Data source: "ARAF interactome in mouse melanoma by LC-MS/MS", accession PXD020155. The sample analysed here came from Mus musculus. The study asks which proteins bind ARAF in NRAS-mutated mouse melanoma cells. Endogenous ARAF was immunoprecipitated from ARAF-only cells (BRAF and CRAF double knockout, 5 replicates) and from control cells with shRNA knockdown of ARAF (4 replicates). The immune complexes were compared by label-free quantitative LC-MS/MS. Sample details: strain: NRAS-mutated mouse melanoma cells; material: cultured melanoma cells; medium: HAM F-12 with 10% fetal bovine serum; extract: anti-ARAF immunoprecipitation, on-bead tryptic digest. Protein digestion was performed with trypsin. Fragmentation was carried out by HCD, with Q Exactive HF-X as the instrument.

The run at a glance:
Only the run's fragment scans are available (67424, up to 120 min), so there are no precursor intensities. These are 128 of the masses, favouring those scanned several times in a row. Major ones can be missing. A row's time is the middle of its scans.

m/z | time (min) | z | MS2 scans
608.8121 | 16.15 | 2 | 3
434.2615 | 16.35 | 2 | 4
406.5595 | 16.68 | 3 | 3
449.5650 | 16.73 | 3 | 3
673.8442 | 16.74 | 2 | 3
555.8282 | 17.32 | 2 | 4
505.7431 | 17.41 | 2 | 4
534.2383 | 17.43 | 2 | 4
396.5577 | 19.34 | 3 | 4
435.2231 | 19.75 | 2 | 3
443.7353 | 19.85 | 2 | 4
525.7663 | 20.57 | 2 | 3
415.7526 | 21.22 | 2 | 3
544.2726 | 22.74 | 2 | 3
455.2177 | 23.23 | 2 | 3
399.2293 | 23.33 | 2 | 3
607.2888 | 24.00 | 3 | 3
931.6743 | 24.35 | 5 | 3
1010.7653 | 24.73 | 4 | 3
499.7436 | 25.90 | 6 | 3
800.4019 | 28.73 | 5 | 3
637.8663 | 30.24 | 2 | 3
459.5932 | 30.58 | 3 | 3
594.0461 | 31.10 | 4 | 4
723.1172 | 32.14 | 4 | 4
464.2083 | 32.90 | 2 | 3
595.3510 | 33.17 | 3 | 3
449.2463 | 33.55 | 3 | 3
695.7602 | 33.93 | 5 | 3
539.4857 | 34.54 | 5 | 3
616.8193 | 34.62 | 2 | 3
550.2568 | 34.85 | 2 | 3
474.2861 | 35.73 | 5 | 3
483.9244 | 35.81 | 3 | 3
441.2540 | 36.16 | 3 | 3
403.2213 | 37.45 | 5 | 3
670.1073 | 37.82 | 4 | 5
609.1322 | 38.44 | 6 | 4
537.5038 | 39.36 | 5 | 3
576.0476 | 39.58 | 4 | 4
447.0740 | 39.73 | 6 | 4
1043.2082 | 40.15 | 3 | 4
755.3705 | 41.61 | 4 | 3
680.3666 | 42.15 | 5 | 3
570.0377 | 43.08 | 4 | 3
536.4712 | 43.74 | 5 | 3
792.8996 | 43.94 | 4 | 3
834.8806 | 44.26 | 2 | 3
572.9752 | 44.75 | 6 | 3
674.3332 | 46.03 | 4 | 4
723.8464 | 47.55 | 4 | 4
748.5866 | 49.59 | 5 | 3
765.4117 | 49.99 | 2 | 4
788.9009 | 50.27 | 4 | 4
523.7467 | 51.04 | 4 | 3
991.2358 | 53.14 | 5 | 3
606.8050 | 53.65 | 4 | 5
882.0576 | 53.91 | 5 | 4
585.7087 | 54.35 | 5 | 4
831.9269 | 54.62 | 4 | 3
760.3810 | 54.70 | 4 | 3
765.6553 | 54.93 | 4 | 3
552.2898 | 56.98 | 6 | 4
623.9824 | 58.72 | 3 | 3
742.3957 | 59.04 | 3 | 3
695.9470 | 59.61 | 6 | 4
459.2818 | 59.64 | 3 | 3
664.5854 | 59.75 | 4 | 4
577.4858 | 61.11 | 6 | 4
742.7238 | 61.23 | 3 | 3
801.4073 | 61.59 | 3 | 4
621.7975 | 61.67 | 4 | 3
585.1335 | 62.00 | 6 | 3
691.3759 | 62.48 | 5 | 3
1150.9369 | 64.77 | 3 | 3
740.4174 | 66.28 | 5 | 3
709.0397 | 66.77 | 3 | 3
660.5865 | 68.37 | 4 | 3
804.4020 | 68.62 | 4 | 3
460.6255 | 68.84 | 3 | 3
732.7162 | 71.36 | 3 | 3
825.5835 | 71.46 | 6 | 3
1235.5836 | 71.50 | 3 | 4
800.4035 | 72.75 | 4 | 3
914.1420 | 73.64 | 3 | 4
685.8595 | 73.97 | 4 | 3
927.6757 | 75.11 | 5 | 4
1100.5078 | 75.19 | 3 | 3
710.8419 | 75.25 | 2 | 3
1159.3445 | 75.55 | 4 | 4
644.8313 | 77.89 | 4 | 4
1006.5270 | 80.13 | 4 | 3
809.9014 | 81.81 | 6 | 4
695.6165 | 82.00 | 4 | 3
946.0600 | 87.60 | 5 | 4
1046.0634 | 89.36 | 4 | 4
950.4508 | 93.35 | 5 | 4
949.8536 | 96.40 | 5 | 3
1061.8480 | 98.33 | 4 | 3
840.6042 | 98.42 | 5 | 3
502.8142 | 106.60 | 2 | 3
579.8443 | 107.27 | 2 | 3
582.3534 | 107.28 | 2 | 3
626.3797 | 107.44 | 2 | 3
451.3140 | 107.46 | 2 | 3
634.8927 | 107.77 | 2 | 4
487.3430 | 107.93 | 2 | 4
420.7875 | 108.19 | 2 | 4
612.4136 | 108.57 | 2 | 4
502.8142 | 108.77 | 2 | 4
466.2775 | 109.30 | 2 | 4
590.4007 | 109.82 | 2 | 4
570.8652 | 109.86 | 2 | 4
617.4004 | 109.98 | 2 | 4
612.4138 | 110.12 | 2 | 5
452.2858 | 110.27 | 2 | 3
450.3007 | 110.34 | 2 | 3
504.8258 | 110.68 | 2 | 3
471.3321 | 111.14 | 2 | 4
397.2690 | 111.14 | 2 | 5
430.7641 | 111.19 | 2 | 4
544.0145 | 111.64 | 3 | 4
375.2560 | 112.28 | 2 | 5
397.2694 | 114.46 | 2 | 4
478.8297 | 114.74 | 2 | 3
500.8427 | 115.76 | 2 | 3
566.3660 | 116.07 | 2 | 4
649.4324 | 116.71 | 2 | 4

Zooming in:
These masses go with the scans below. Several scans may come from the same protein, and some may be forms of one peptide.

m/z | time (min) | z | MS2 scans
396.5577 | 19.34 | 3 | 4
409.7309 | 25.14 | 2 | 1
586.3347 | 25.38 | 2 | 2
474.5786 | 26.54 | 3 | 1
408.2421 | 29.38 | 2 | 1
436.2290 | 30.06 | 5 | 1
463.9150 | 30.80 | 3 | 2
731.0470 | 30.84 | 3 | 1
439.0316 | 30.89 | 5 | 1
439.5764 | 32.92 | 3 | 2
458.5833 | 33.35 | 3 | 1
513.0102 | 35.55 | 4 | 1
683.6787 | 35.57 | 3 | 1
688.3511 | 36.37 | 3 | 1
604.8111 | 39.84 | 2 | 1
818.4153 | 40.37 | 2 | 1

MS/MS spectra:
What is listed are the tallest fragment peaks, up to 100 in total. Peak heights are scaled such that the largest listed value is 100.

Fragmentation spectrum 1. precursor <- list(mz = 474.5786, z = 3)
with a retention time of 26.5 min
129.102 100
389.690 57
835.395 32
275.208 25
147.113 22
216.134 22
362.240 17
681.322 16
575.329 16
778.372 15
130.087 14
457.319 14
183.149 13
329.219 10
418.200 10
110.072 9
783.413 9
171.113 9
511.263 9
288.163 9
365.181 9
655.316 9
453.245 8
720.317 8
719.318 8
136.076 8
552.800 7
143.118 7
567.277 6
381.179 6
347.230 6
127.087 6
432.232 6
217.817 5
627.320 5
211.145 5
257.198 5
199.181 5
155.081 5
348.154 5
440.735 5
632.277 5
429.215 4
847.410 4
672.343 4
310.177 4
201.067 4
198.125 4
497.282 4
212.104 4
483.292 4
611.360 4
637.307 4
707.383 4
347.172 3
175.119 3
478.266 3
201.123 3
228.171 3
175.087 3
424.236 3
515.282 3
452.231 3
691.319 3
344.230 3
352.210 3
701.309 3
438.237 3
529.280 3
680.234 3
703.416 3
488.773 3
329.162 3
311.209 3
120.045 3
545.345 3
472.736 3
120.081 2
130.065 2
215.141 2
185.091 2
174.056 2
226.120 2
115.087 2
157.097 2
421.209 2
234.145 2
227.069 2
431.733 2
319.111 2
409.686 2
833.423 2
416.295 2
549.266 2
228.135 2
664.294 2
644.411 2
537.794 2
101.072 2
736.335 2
Ion assignments: 129.102 y1-H2O, 147.113 y1, 575.329 y4, 130.087 y1-NH3, 783.413 b8-CH4SO, 511.263 b5-CH4SO, 288.163 y4++, 365.181 y2, 655.316 b7-CH4SO, 453.245 prec-CH4SO+++, 719.318 b7, 348.154 y2-NH3, 632.277 b6, 847.410 b8, 347.172 y2-H2O, 478.266 y3, 424.236 y7++, 691.319 a7, 352.210 y5++, 701.309 b7-H2O, 529.280 b10++, 703.416 y5, 472.736 b9++
Shortlist:
1. GM(ox)RVDGSKPIW(diox)K - 90%

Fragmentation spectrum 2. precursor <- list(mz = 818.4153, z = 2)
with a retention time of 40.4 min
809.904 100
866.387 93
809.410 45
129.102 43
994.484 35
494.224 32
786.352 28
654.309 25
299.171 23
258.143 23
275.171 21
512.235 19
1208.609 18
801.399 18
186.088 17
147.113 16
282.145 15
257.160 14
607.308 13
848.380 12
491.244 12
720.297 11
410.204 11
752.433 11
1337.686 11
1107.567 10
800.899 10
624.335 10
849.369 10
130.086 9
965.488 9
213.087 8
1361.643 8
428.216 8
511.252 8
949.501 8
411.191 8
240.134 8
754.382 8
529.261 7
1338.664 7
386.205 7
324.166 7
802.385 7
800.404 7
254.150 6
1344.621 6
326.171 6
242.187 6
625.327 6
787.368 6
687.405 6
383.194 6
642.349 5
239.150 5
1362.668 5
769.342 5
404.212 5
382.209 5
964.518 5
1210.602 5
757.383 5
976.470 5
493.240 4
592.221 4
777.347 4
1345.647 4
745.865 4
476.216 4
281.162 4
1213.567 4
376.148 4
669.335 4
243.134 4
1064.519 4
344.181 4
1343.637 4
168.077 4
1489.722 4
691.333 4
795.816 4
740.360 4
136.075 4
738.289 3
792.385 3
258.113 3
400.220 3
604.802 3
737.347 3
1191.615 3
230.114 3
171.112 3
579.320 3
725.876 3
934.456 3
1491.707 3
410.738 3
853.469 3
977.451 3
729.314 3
Ion assignments: 809.904 prec-NH3++, 866.387 y7, 809.410 prec-H2O++, 129.102 y1-H2O, 994.484 y8, 654.309 y5, 299.171 b3, 258.143 y2-NH3, 275.171 y2, 512.235 b5-NH3, 1208.609 y10, 186.088 b2, 147.113 y1, 282.145 b3-NH3, 257.160 y2-H2O, 848.380 y7-H2O, 491.244 y4, 410.204 b4-H2O, 752.433 b7-H2O, 1107.567 y9, 624.335 b6-H2O, 849.369 y7-NH3, 130.086 y1-NH3, 965.488 b9-NH3, 213.087 internal PD, 1361.643 b12, 428.216 b4, 511.252 b5-H2O, 411.191 b4-NH3, 754.382 y13++, 529.261 b5, 386.205 y3-H2O, 1344.621 b12-NH3, 326.171 internal LET-H2O, 242.187 internal LK, 625.327 b6-NH3, 642.349 b6, 769.342 y6, 404.212 y3, 964.518 b9-H2O, 976.470 y8-H2O, 592.221 internal PDYSE, 745.865 y13-NH3++, 281.162 b3-H2O, 376.148 internal PDY, 669.335 y11++, 243.134 internal LE, 344.181 internal LET, 1343.637 b12-H2O, 168.077 b2-H2O, 1489.722 b13, 136.075 Y immonium, 400.220 a4, 604.802 y10++, 171.112 internal GL, 725.876 y12++, 977.451 y8-NH3
Shortlist:
1. QGLETLKPDYSEQK - 99%

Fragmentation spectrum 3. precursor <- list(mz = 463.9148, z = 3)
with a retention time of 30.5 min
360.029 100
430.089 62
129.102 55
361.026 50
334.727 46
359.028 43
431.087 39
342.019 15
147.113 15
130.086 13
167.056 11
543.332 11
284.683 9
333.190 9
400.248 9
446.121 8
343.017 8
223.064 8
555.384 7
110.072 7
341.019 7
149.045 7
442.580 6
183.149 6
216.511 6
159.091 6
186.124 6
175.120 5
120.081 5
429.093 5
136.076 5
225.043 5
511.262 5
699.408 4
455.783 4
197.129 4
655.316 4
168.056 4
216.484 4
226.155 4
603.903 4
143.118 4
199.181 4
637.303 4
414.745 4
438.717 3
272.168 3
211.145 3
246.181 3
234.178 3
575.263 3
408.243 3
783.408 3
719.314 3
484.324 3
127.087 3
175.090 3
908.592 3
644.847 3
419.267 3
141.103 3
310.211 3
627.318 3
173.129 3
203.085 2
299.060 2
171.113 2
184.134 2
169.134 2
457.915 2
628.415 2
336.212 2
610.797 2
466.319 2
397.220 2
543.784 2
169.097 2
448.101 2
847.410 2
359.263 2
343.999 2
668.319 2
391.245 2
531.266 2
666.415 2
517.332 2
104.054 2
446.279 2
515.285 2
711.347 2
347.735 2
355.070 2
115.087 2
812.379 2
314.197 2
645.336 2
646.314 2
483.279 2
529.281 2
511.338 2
Compared with scan 1, this peptide measures about 31.99 Da lighter. Recurring here: that scan's b7, b8, b10++ and y1. Moved by the same mass, divided by the ion's charge: that scan's y2 to 333.190, y3 to 446.279, y4 to 543.332, y4++ to 272.168, y5++ to 336.212.
Ion assignments: 129.102 y1-H2O, 147.113 y1, 130.086 y1-NH3, 543.332 y4, 333.190 y2, 442.580 prec-CH4SO+++, 159.091 W immonium, 511.262 b5-CH4SO, 655.316 b7-CH4SO, 272.168 y4++, 575.263 b5, 408.243 y7++, 783.408 b8-CH4SO, 719.314 b7, 457.915 prec-H2O+++, 336.212 y5++, 847.410 b8, 104.054 M immonium, 446.279 y3, 515.285 y9++, 529.281 b10++
Shortlist:
1. GM(ox)RVDGSKPIWK - 90%

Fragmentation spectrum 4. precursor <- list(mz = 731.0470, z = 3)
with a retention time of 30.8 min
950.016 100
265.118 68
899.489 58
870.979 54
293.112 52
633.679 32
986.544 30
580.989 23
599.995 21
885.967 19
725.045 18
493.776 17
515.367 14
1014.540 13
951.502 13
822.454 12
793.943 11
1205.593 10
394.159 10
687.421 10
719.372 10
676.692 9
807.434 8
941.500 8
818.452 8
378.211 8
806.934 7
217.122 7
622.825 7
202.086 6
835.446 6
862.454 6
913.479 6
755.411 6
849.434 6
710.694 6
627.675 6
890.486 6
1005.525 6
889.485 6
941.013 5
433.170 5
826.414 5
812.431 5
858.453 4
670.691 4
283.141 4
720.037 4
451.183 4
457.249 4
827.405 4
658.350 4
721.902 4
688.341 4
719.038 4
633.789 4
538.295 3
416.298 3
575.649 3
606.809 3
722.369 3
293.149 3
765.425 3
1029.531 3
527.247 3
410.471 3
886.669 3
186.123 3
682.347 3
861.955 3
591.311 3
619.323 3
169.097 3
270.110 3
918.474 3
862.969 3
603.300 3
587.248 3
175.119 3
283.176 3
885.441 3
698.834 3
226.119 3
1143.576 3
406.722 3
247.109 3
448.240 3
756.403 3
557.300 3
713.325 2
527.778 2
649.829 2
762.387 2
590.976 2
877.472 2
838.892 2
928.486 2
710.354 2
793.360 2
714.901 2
Ion assignments: 950.016 y19++, 265.118 a2, 899.489 y18++, 870.979 y17++, 293.112 b2, 633.679 y19+++, 986.544 y9, 599.995 y18+++, 725.045 prec-H2O+++, 493.776 y9++, 515.367 y4, 1014.540 y20++, 822.454 y16++, 793.943 y15++, 1205.593 b12, 394.159 b3, 687.421 y6, 676.692 y20+++, 941.500 y19-NH3++, 818.452 y7, 890.486 y18-H2O++, 1005.525 y20-H2O++, 889.485 y8, 941.013 y19-H2O++, 433.170 b4-H2O, 451.183 b4, 416.298 y3, 765.425 y14++, 186.123 internal GK, 169.097 internal PA, 603.300 b12++, 587.248 b6-H2O, 283.176 internal GKP, 838.892 b17++, 714.901 y13++
Shortlist:
1. YETGPGGTSR(me)GKPAMGDVLRK - 65%
2. YETGPGGTSRGK(me)PAMGDVLRK - 25%
The fragments leave the site open.

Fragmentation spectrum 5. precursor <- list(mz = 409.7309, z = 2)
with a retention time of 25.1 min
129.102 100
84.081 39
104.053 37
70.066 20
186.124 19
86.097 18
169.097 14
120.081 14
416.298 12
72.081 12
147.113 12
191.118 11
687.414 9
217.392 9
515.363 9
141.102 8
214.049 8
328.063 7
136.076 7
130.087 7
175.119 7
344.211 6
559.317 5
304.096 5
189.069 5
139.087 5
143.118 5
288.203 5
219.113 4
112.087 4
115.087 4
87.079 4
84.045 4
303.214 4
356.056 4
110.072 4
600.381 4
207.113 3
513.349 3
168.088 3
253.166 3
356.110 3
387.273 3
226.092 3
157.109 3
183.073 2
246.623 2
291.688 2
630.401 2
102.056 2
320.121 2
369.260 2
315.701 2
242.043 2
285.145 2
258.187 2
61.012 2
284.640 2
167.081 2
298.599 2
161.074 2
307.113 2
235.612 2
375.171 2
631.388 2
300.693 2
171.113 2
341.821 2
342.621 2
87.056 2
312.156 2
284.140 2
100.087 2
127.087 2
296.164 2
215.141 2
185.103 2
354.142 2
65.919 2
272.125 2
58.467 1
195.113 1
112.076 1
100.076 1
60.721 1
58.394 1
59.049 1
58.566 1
Ion assignments: 129.102 y1-H2O, 84.081 K-NH3 immonium, 104.053 M immonium, 86.097 L/I immonium, 416.298 y3, 72.081 V immonium, 147.113 y1, 687.414 y6, 515.363 y4, 130.087 y1-NH3, 344.211 y6++, 304.096 b3, 189.069 b2, 112.087 R-NH3 immonium, 303.214 y2, 369.260 internal VLR, 315.701 y5++, 258.187 y4++, 161.074 a2, 272.125 internal GDV
Shortlist:
1. MGDVLRK - 99%

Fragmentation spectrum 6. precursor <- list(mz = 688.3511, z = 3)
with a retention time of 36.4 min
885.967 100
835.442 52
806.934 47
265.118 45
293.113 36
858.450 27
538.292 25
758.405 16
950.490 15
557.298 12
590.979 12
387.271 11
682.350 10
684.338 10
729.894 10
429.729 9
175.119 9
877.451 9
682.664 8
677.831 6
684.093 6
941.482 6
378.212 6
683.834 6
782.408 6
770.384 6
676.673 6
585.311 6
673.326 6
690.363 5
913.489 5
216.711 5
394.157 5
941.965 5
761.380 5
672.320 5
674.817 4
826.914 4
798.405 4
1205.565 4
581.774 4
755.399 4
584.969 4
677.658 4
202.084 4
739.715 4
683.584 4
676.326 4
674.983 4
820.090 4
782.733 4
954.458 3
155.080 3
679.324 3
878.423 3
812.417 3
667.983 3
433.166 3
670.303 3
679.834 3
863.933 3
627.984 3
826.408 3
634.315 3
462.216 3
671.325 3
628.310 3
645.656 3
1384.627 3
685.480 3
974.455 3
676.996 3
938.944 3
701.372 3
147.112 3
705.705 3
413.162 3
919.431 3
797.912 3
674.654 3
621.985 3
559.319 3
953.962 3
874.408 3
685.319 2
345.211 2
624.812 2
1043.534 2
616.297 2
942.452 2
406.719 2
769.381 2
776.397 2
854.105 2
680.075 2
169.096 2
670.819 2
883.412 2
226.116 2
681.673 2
Ion assignments: 885.967 y18++, 835.442 y17++, 806.934 y16++, 265.118 a2, 293.113 b2, 858.450 y8, 758.405 y15++, 950.490 y19++, 557.298 y17+++, 590.979 y18+++, 387.271 y3, 682.350 prec-H2O+++, 729.894 y14++, 429.729 y8++, 175.119 y1, 877.451 y18-NH3++, 941.482 y19-H2O++, 690.363 y6, 394.157 b3, 155.080 internal GP, 433.166 b4-H2O, 559.319 y5, 169.096 internal PA
Shortlist:
1. YETGPGGTSR(me)GKPAMGDVLR - 60%
2. YETGPGGTSRGK(me)PAMGDVLR - 25%
The fragments leave the site open.

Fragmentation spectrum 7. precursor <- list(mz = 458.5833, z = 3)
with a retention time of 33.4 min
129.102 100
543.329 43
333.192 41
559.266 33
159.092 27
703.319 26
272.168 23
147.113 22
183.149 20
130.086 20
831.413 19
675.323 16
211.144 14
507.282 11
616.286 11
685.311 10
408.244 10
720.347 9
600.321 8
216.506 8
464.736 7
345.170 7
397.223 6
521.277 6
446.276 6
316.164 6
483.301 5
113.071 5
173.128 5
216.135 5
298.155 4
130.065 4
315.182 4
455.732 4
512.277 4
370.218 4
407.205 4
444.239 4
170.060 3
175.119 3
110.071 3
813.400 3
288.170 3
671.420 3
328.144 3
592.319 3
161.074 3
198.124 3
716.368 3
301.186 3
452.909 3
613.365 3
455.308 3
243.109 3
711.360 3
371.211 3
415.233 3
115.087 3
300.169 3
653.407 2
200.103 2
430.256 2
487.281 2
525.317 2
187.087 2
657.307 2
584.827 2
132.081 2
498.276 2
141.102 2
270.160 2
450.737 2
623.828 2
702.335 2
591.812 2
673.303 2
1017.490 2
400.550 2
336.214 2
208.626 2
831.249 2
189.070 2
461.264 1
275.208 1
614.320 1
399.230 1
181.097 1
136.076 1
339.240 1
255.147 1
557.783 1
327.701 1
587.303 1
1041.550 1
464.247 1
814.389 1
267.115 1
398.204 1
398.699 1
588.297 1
Relative to scan 3, the neutral mass is about 15.99 Da lighter. Recurring here: that scan's y1, y2, y3, y4, y4++, y5++ and y7++. Moved by the same mass, divided by the ion's charge: scan 3's b5 to 559.266, b7 to 703.319, b8 to 831.413, b10++ to 521.277.
Ion assignments: 129.102 y1-H2O, 543.329 y4, 333.192 y2, 559.266 b5, 159.092 W immonium, 703.319 b7, 272.168 y4++, 147.113 y1, 183.149 internal PI-CO, 130.086 y1-NH3, 831.413 b8, 675.323 a7, 211.144 internal PI, 616.286 b6, 685.311 b7-H2O, 408.244 y7++, 464.736 b9++, 345.170 b3, 397.223 internal PIW, 521.277 b10++, 446.276 y3, 316.164 y2-NH3, 216.135 internal SK, 315.182 y2-H2O, 455.732 b9-H2O++, 512.277 b10-H2O++, 407.205 b8-H2O++, 444.239 b4, 813.400 b8-H2O, 671.420 y5, 328.144 b3-NH3, 161.074 a2, 198.124 internal SK-H2O, 452.909 prec-NH3+++, 300.169 internal IW, 525.317 y4-H2O, 584.827 y10-NH3++, 336.214 y5++, 189.070 b2, 614.320 b11++, 339.240 internal KPI, 327.701 y5-NH3++, 1041.550 b10, 814.389 b8-NH3
Shortlist:
1. GMRVDGSKPIWK - 99%

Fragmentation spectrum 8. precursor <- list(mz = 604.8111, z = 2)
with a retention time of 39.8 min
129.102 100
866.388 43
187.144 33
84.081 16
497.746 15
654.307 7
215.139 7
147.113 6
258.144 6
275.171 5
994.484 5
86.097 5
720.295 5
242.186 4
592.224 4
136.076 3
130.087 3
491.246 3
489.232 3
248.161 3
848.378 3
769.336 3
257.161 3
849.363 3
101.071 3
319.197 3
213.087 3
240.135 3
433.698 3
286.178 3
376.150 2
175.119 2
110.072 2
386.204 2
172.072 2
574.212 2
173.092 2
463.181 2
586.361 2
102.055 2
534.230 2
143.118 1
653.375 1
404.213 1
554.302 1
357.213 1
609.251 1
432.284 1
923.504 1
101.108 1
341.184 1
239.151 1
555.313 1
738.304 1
Against scan 2, the neutral mass is about 427.21 Da lighter. Recurring here: scan 2's y1, y2, y3, y4, y5, y6, y7 and y8. Moved by the same mass: that scan's b6 to 215.139 (b2 here).
Ion assignments: 129.102 y1-H2O, 866.388 y7, 187.144 a2, 84.081 K-NH3 immonium, 497.746 y8++, 654.307 y5, 215.139 b2, 147.113 y1, 258.144 y2-NH3, 275.171 y2, 994.484 y8, 86.097 L/I immonium, 242.186 internal LK, 592.224 internal PDYSE, 136.076 Y immonium, 130.087 y1-NH3, 491.246 y4, 489.232 y8-NH3++, 848.378 y7-H2O, 769.336 y6, 257.161 y2-H2O, 849.363 y7-NH3, 101.071 Q immonium, 213.087 internal PD, 433.698 y7++, 376.150 internal PDY, 386.204 y3-H2O, 463.181 internal PDYS, 102.055 E immonium, 404.213 y3, 101.108 K immonium, 341.184 internal KPD, 555.313 b5
Shortlist:
1. TLKPDYSEQK - 99%

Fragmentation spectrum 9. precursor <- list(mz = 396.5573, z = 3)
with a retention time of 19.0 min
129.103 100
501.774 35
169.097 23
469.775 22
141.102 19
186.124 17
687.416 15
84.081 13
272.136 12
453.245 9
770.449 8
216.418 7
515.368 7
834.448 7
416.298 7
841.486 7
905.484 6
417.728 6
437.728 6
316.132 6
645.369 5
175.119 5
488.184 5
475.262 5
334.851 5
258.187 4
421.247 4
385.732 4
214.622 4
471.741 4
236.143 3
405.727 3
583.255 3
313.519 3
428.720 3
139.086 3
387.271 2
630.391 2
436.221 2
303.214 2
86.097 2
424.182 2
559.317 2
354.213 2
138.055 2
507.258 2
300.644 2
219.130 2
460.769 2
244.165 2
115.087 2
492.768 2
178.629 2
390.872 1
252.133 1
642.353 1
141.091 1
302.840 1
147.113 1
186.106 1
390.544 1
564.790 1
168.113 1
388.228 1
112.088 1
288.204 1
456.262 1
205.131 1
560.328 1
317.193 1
Relative to scan 5, this peptide measures about 369.20 Da heavier. Shared peaks include scan 5's y1, y2, y3, y4, y4++ and y6.
Ion assignments: 129.103 y1-H2O, 501.774 y9++, 169.097 b2-NH3, 469.775 y9-CH4SO++, 186.124 b2, 687.416 y6, 84.081 K-NH3 immonium, 453.245 y8++, 770.449 y7-CH4SO, 515.368 y4, 834.448 y7, 416.298 y3, 841.486 y8-CH4SO, 905.484 y8, 417.728 y7++, 316.132 internal PAM(ox), 488.184 internal PAM(ox)GD, 334.851 y9+++, 258.187 y4++, 421.247 y8-CH4SO++, 385.732 y7-CH4SO++, 630.391 y5, 303.214 y2, 86.097 L/I immonium, 354.213 b4, 492.768 y9-H2O++, 147.113 y1, 168.113 b2-H2O, 112.088 R-NH3 immonium
Shortlist:
1. GKPAM(ox)GDVLRK - 99%

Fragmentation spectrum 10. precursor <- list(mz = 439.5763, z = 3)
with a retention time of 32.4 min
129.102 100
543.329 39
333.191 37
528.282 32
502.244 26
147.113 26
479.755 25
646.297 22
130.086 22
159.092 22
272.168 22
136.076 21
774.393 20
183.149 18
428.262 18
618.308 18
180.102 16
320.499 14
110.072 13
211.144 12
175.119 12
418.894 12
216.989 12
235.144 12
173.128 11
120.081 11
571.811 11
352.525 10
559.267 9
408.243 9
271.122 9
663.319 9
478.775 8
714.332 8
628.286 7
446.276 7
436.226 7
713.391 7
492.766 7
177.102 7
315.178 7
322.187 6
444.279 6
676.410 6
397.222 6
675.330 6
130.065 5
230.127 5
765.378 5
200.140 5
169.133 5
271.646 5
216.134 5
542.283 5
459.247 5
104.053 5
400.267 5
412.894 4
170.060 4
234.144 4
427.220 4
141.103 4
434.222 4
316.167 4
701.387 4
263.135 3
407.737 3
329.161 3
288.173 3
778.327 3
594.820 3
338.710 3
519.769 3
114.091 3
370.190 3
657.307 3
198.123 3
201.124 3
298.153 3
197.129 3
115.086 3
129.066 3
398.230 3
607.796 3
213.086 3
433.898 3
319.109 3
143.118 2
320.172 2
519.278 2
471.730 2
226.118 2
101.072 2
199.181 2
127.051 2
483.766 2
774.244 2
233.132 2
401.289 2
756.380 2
Against scan 7, the neutral mass is about 57.02 Da lighter. Recurring here: scan 7's y1, y2, y3, y4, y4++ and y7++. Shifted by that mass, divided by the ion's charge: scan 7's b5 to 502.244 (b4 here), b6 to 559.267 (b5 here), b7 to 646.297 (b6 here), b8 to 774.393 (b7 here), b9++ to 436.226 (b8++ here).
Ion assignments: 129.102 y1-H2O, 543.329 y4, 333.191 y2, 502.244 b4, 147.113 y1, 646.297 b6, 130.086 y1-NH3, 159.092 W immonium, 272.168 y4++, 774.393 b7, 559.267 b5, 408.243 y7++, 271.122 b2-NH3, 628.286 b6-H2O, 446.276 y3, 436.226 b8++, 492.766 b9++, 397.222 internal PIW, 104.053 M immonium, 427.220 b8-H2O++, 316.167 y2-NH3, 370.190 b3-NH3, 433.898 prec-NH3+++, 483.766 b9-H2O++, 756.380 b7-H2O
Shortlist:
1. MRVDGSKPIWK - 99%

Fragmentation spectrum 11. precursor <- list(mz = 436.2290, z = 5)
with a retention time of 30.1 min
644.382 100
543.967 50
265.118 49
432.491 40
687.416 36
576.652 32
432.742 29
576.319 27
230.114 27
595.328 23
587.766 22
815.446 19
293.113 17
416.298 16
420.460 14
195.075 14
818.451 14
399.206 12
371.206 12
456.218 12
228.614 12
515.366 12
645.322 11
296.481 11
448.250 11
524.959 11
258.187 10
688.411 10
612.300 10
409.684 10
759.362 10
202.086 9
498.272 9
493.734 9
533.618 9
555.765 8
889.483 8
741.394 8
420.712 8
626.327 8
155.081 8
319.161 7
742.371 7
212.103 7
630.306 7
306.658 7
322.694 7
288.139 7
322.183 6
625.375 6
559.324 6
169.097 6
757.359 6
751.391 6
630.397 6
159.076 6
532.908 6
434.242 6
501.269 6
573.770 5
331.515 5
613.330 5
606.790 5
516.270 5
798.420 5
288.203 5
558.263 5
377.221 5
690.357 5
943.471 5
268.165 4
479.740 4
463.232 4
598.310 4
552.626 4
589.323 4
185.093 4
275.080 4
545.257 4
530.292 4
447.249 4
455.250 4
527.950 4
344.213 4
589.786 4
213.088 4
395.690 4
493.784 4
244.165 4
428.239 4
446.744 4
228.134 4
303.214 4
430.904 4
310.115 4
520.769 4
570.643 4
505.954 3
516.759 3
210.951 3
Compared with scan 5, this peptide measures about 1358.66 Da heavier. Shared peaks include that scan's y2, y3, y4, y4++, y6 and y6++.
Ion assignments: 543.967 y16+++, 265.118 a2, 687.416 y6, 576.652 y17+++ 13C, 576.319 y17+++, 595.328 y18+++, 815.446 y16++, 293.113 b2, 416.298 y3, 818.451 y7, 515.366 y4, 524.959 y15+++, 258.187 y4++, 889.483 y8, 212.103 internal GPG, 630.397 y5, 344.213 y6++, 493.784 y9++, 303.214 y2, 505.954 y14+++
Shortlist:
1. YETGPGGTSRGKPAMGDVLRK - 99%

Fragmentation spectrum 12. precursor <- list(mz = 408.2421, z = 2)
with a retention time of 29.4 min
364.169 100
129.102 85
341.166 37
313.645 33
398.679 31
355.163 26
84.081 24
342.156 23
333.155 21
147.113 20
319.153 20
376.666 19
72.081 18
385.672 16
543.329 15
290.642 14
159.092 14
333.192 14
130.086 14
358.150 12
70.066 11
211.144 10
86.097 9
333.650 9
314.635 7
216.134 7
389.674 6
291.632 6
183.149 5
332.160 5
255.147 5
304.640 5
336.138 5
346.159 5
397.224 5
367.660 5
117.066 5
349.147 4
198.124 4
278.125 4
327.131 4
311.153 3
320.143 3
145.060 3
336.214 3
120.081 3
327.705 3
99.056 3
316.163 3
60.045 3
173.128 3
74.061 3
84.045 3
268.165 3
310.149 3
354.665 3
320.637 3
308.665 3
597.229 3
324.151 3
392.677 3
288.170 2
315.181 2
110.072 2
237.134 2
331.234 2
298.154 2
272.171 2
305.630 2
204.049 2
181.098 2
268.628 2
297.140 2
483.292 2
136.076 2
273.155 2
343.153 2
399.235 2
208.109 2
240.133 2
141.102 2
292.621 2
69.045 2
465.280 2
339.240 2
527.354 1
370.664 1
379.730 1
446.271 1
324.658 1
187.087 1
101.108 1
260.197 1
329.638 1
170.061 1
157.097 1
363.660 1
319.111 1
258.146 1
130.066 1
Relative to scan 10, the neutral mass is about 501.24 Da lighter. Recurring here: that scan's y1, y2, y3, y4 and y4++. Moved by the same mass: that scan's b6 to 145.060 (b2 here), b7 to 273.155 (b3 here).
Ion assignments: 129.102 y1-H2O, 84.081 K-NH3 immonium, 147.113 y1, 543.329 y4, 159.092 W immonium, 333.192 y2, 130.086 y1-NH3, 70.066 P immonium, 86.097 L/I immonium, 255.147 b3-H2O, 117.066 a2, 145.060 b2, 336.214 y5++, 327.705 y5-NH3++, 316.163 y2-NH3, 60.045 S immonium, 315.181 y2-H2O, 272.171 y4++, 483.292 b5, 273.155 b3, 399.235 prec-H2O++, 465.280 b5-H2O, 379.730 y6++, 446.271 y3, 101.108 K immonium
Shortlist:
1. GSKPIWK - 90%

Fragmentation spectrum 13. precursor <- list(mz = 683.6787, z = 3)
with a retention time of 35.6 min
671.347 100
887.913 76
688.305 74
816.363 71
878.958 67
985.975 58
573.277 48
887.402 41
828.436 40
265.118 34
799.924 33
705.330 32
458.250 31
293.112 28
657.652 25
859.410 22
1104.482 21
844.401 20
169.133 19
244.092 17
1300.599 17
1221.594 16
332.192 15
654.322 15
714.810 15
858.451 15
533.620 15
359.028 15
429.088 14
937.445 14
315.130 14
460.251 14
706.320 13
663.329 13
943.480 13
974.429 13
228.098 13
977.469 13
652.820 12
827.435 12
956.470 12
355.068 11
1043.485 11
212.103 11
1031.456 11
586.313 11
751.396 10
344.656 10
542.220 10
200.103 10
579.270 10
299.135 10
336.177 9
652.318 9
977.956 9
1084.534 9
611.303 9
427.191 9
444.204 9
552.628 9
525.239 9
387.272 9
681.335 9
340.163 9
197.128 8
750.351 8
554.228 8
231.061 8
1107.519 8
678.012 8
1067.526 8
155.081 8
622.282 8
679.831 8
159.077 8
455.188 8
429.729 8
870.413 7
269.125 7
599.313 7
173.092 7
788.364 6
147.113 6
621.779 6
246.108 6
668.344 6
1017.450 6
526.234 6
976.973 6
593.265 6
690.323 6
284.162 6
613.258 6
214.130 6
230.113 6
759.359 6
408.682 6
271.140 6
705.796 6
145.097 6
Against scan 11, the neutral mass is about 128.09 Da lighter. Shared peaks include that scan's b2. Shifted by that mass, divided by the ion's charge: that scan's y4 to 387.272 (y3 here), y9++ to 429.729 (y8++ here), y16++ to 751.396 (y15++ here), y18+++ to 552.628 (y17+++ here).
Ion assignments: 878.958 y18++, 828.436 y17++, 265.118 a2, 799.924 y16++, 293.112 b2, 858.451 y8, 943.480 y19++, 586.313 y18+++, 751.396 y15++, 552.628 y17+++, 387.272 y3, 429.729 y8++
Shortlist:
1. YETGPGGTSRGKPAMGDVLR - 90%

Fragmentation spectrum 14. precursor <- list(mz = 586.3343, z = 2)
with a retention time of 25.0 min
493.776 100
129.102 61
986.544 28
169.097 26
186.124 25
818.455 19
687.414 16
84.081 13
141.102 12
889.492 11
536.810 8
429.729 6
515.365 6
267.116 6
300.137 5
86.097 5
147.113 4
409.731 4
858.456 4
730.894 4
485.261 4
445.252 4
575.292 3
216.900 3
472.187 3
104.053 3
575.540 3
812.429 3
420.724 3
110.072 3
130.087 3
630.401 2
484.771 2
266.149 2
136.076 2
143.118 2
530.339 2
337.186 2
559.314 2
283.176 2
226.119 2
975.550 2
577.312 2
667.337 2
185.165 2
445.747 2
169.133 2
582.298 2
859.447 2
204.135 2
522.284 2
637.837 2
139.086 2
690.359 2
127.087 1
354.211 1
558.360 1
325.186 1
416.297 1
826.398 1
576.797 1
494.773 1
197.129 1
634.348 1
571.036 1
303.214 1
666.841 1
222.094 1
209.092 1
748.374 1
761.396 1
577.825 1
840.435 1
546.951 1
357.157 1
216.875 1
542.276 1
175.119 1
Compared with scan 9, this peptide measures about 16.00 Da lighter. Recurring here: scan 9's b2, b4, y1, y2, y3, y4 and y6. Moved by the same mass, divided by the ion's charge: that scan's y7 to 818.455, y7++ to 409.731, y8 to 889.492, y8++ to 445.252, y9++ to 493.776.
Ion assignments: 493.776 y9++, 129.102 y1-H2O, 986.544 y9, 169.097 b2-NH3, 186.124 b2, 818.455 y7, 687.414 y6, 84.081 K-NH3 immonium, 889.492 y8, 515.365 y4, 300.137 internal PAM, 86.097 L/I immonium, 147.113 y1, 409.731 y7++, 445.252 y8++, 472.187 internal PAMGD, 104.053 M immonium, 130.087 y1-NH3, 484.771 y9-H2O++, 266.149 b3-NH3, 337.186 b4-NH3, 283.176 b3, 354.211 b4, 416.297 y3, 303.214 y2, 577.825 prec-NH3++, 357.157 internal PAMG, 542.276 b6
Shortlist:
1. GKPAMGDVLRK - 99%

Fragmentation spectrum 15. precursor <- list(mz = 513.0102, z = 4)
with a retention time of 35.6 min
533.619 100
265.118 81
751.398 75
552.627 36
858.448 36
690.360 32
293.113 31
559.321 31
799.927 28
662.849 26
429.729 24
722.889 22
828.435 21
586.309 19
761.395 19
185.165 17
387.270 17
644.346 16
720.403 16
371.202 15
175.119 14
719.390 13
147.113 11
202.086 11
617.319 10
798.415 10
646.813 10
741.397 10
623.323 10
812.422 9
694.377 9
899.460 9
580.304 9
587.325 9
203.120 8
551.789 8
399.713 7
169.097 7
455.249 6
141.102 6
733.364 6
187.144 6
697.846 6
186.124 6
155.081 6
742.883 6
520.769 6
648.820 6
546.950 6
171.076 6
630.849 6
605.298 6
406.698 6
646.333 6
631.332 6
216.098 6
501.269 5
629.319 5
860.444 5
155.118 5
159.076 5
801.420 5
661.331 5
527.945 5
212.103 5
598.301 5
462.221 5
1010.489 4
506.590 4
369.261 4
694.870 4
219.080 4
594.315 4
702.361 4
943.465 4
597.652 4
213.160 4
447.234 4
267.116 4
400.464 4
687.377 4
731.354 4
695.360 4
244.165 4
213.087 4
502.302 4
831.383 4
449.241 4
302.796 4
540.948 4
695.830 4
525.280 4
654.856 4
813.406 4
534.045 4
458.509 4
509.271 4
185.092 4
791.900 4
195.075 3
Same neutral mass as scan 13, at another charge and at about the same time. Shared peaks include that scan's y3, y8, y8++, y15++, y16++, y17++, y17+++ and y18+++.
Ion assignments: 533.619 y16+++, 265.118 a2, 751.398 y15++, 552.627 y17+++, 858.448 y8, 690.360 y6, 293.113 b2, 559.321 y5, 799.927 y16++, 429.729 y8++, 722.889 y14++, 828.435 y17++, 586.309 y18+++, 761.395 y7, 185.165 internal VL-CO, 387.270 y3, 175.119 y1, 694.377 y13++, 169.097 internal PA, 141.102 internal PA-CO, 186.124 internal GK, 155.081 internal GP, 742.883 y15-NH3++, 216.098 internal GGT, 501.269 y15+++, 629.319 y19+++, 159.076 internal TG, 212.103 internal GPG, 369.261 y3-H2O, 213.160 internal VL, 502.302 y4
Shortlist:
1. YETGPGGTSRGKPAMGDVLR - 99%

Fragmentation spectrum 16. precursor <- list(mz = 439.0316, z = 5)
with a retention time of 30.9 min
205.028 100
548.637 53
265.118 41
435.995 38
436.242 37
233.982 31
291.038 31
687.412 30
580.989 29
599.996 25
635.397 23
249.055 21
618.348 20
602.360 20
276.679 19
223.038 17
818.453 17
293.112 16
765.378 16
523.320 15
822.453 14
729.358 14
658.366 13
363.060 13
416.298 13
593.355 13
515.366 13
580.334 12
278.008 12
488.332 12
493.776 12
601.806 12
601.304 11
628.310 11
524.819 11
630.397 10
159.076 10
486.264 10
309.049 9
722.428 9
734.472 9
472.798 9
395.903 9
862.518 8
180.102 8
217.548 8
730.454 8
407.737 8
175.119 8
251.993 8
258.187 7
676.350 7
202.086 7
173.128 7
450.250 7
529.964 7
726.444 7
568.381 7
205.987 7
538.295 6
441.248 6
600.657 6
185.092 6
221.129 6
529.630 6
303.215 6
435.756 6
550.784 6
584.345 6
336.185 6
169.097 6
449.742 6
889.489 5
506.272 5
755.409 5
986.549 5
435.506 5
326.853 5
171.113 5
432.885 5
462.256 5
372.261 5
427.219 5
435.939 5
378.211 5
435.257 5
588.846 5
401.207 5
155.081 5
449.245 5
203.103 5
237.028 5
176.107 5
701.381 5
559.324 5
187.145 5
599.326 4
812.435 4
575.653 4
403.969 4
Against scan 11, the neutral mass is about 14.01 Da heavier. The peaks in common include scan 11's y3, y4, y4++, y5, y6, y7, y8 and y9++. Moved by the same mass, divided by the ion's charge: that scan's y15+++ to 529.630, y16++ to 822.453, y16+++ to 548.637, y17+++ to 580.989, y18+++ to 599.996.
Ion assignments: 548.637 y16+++, 265.118 a2, 436.242 y8-H2O++, 687.412 y6, 580.989 y17+++, 599.996 y18+++, 818.453 y7, 293.112 b2, 822.453 y16++, 416.298 y3, 515.366 y4, 493.776 y9++, 630.397 y5, 258.187 y4++, 529.964 y15+++ 13C, 529.630 y15+++, 303.215 y2, 889.489 y8, 986.549 y9
Shortlist:
1. YETGPGGTSR(me)GKPAMGDVLRK - 60%
2. YETGPGGTSRGK(me)PAMGDVLRK - 20%
The fragments leave the site open.

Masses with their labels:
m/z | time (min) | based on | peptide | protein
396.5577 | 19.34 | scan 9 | GKPAM(ox)GDVLRK | Nufip2
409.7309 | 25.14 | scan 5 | MGDVLRK | Nufip2
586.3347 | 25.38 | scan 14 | GKPAMGDVLRK | Nufip2
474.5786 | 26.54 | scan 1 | GM(ox)RVDGSKPIW(diox)K | Nufip2
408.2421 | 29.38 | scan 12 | GSKPIWK | Nufip2
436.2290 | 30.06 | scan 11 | YETGPGGTSRGKPAMGDVLRK | Nufip2
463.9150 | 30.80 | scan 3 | GM(ox)RVDGSKPIWK | Nufip2
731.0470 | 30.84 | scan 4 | YETGPGGTSR(me)GKPAMGDVLRK (site uncertain) | Nufip2
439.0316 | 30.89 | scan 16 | YETGPGGTSR(me)GKPAMGDVLRK (site uncertain) | Nufip2
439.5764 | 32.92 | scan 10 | MRVDGSKPIWK | Nufip2
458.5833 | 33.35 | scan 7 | GMRVDGSKPIWK | Nufip2
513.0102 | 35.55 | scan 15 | YETGPGGTSRGKPAMGDVLR | Nufip2
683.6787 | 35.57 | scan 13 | YETGPGGTSRGKPAMGDVLR | Nufip2
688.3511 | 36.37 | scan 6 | YETGPGGTSR(me)GKPAMGDVLR (site uncertain) | Nufip2
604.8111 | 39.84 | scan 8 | TLKPDYSEQK | Nufip2
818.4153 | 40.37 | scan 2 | QGLETLKPDYSEQK | Nufip2

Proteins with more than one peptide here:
- Scans 1, 2, 3, 4, 5, 6, 7, 8, 9, 10, 11, 12, 13, 14, 15 and 16: 9 peptides of FMR1-interacting protein NUFIP2 (Nufip2, Q5F2E7). These scans cover residues 256-302 of its 692 residues.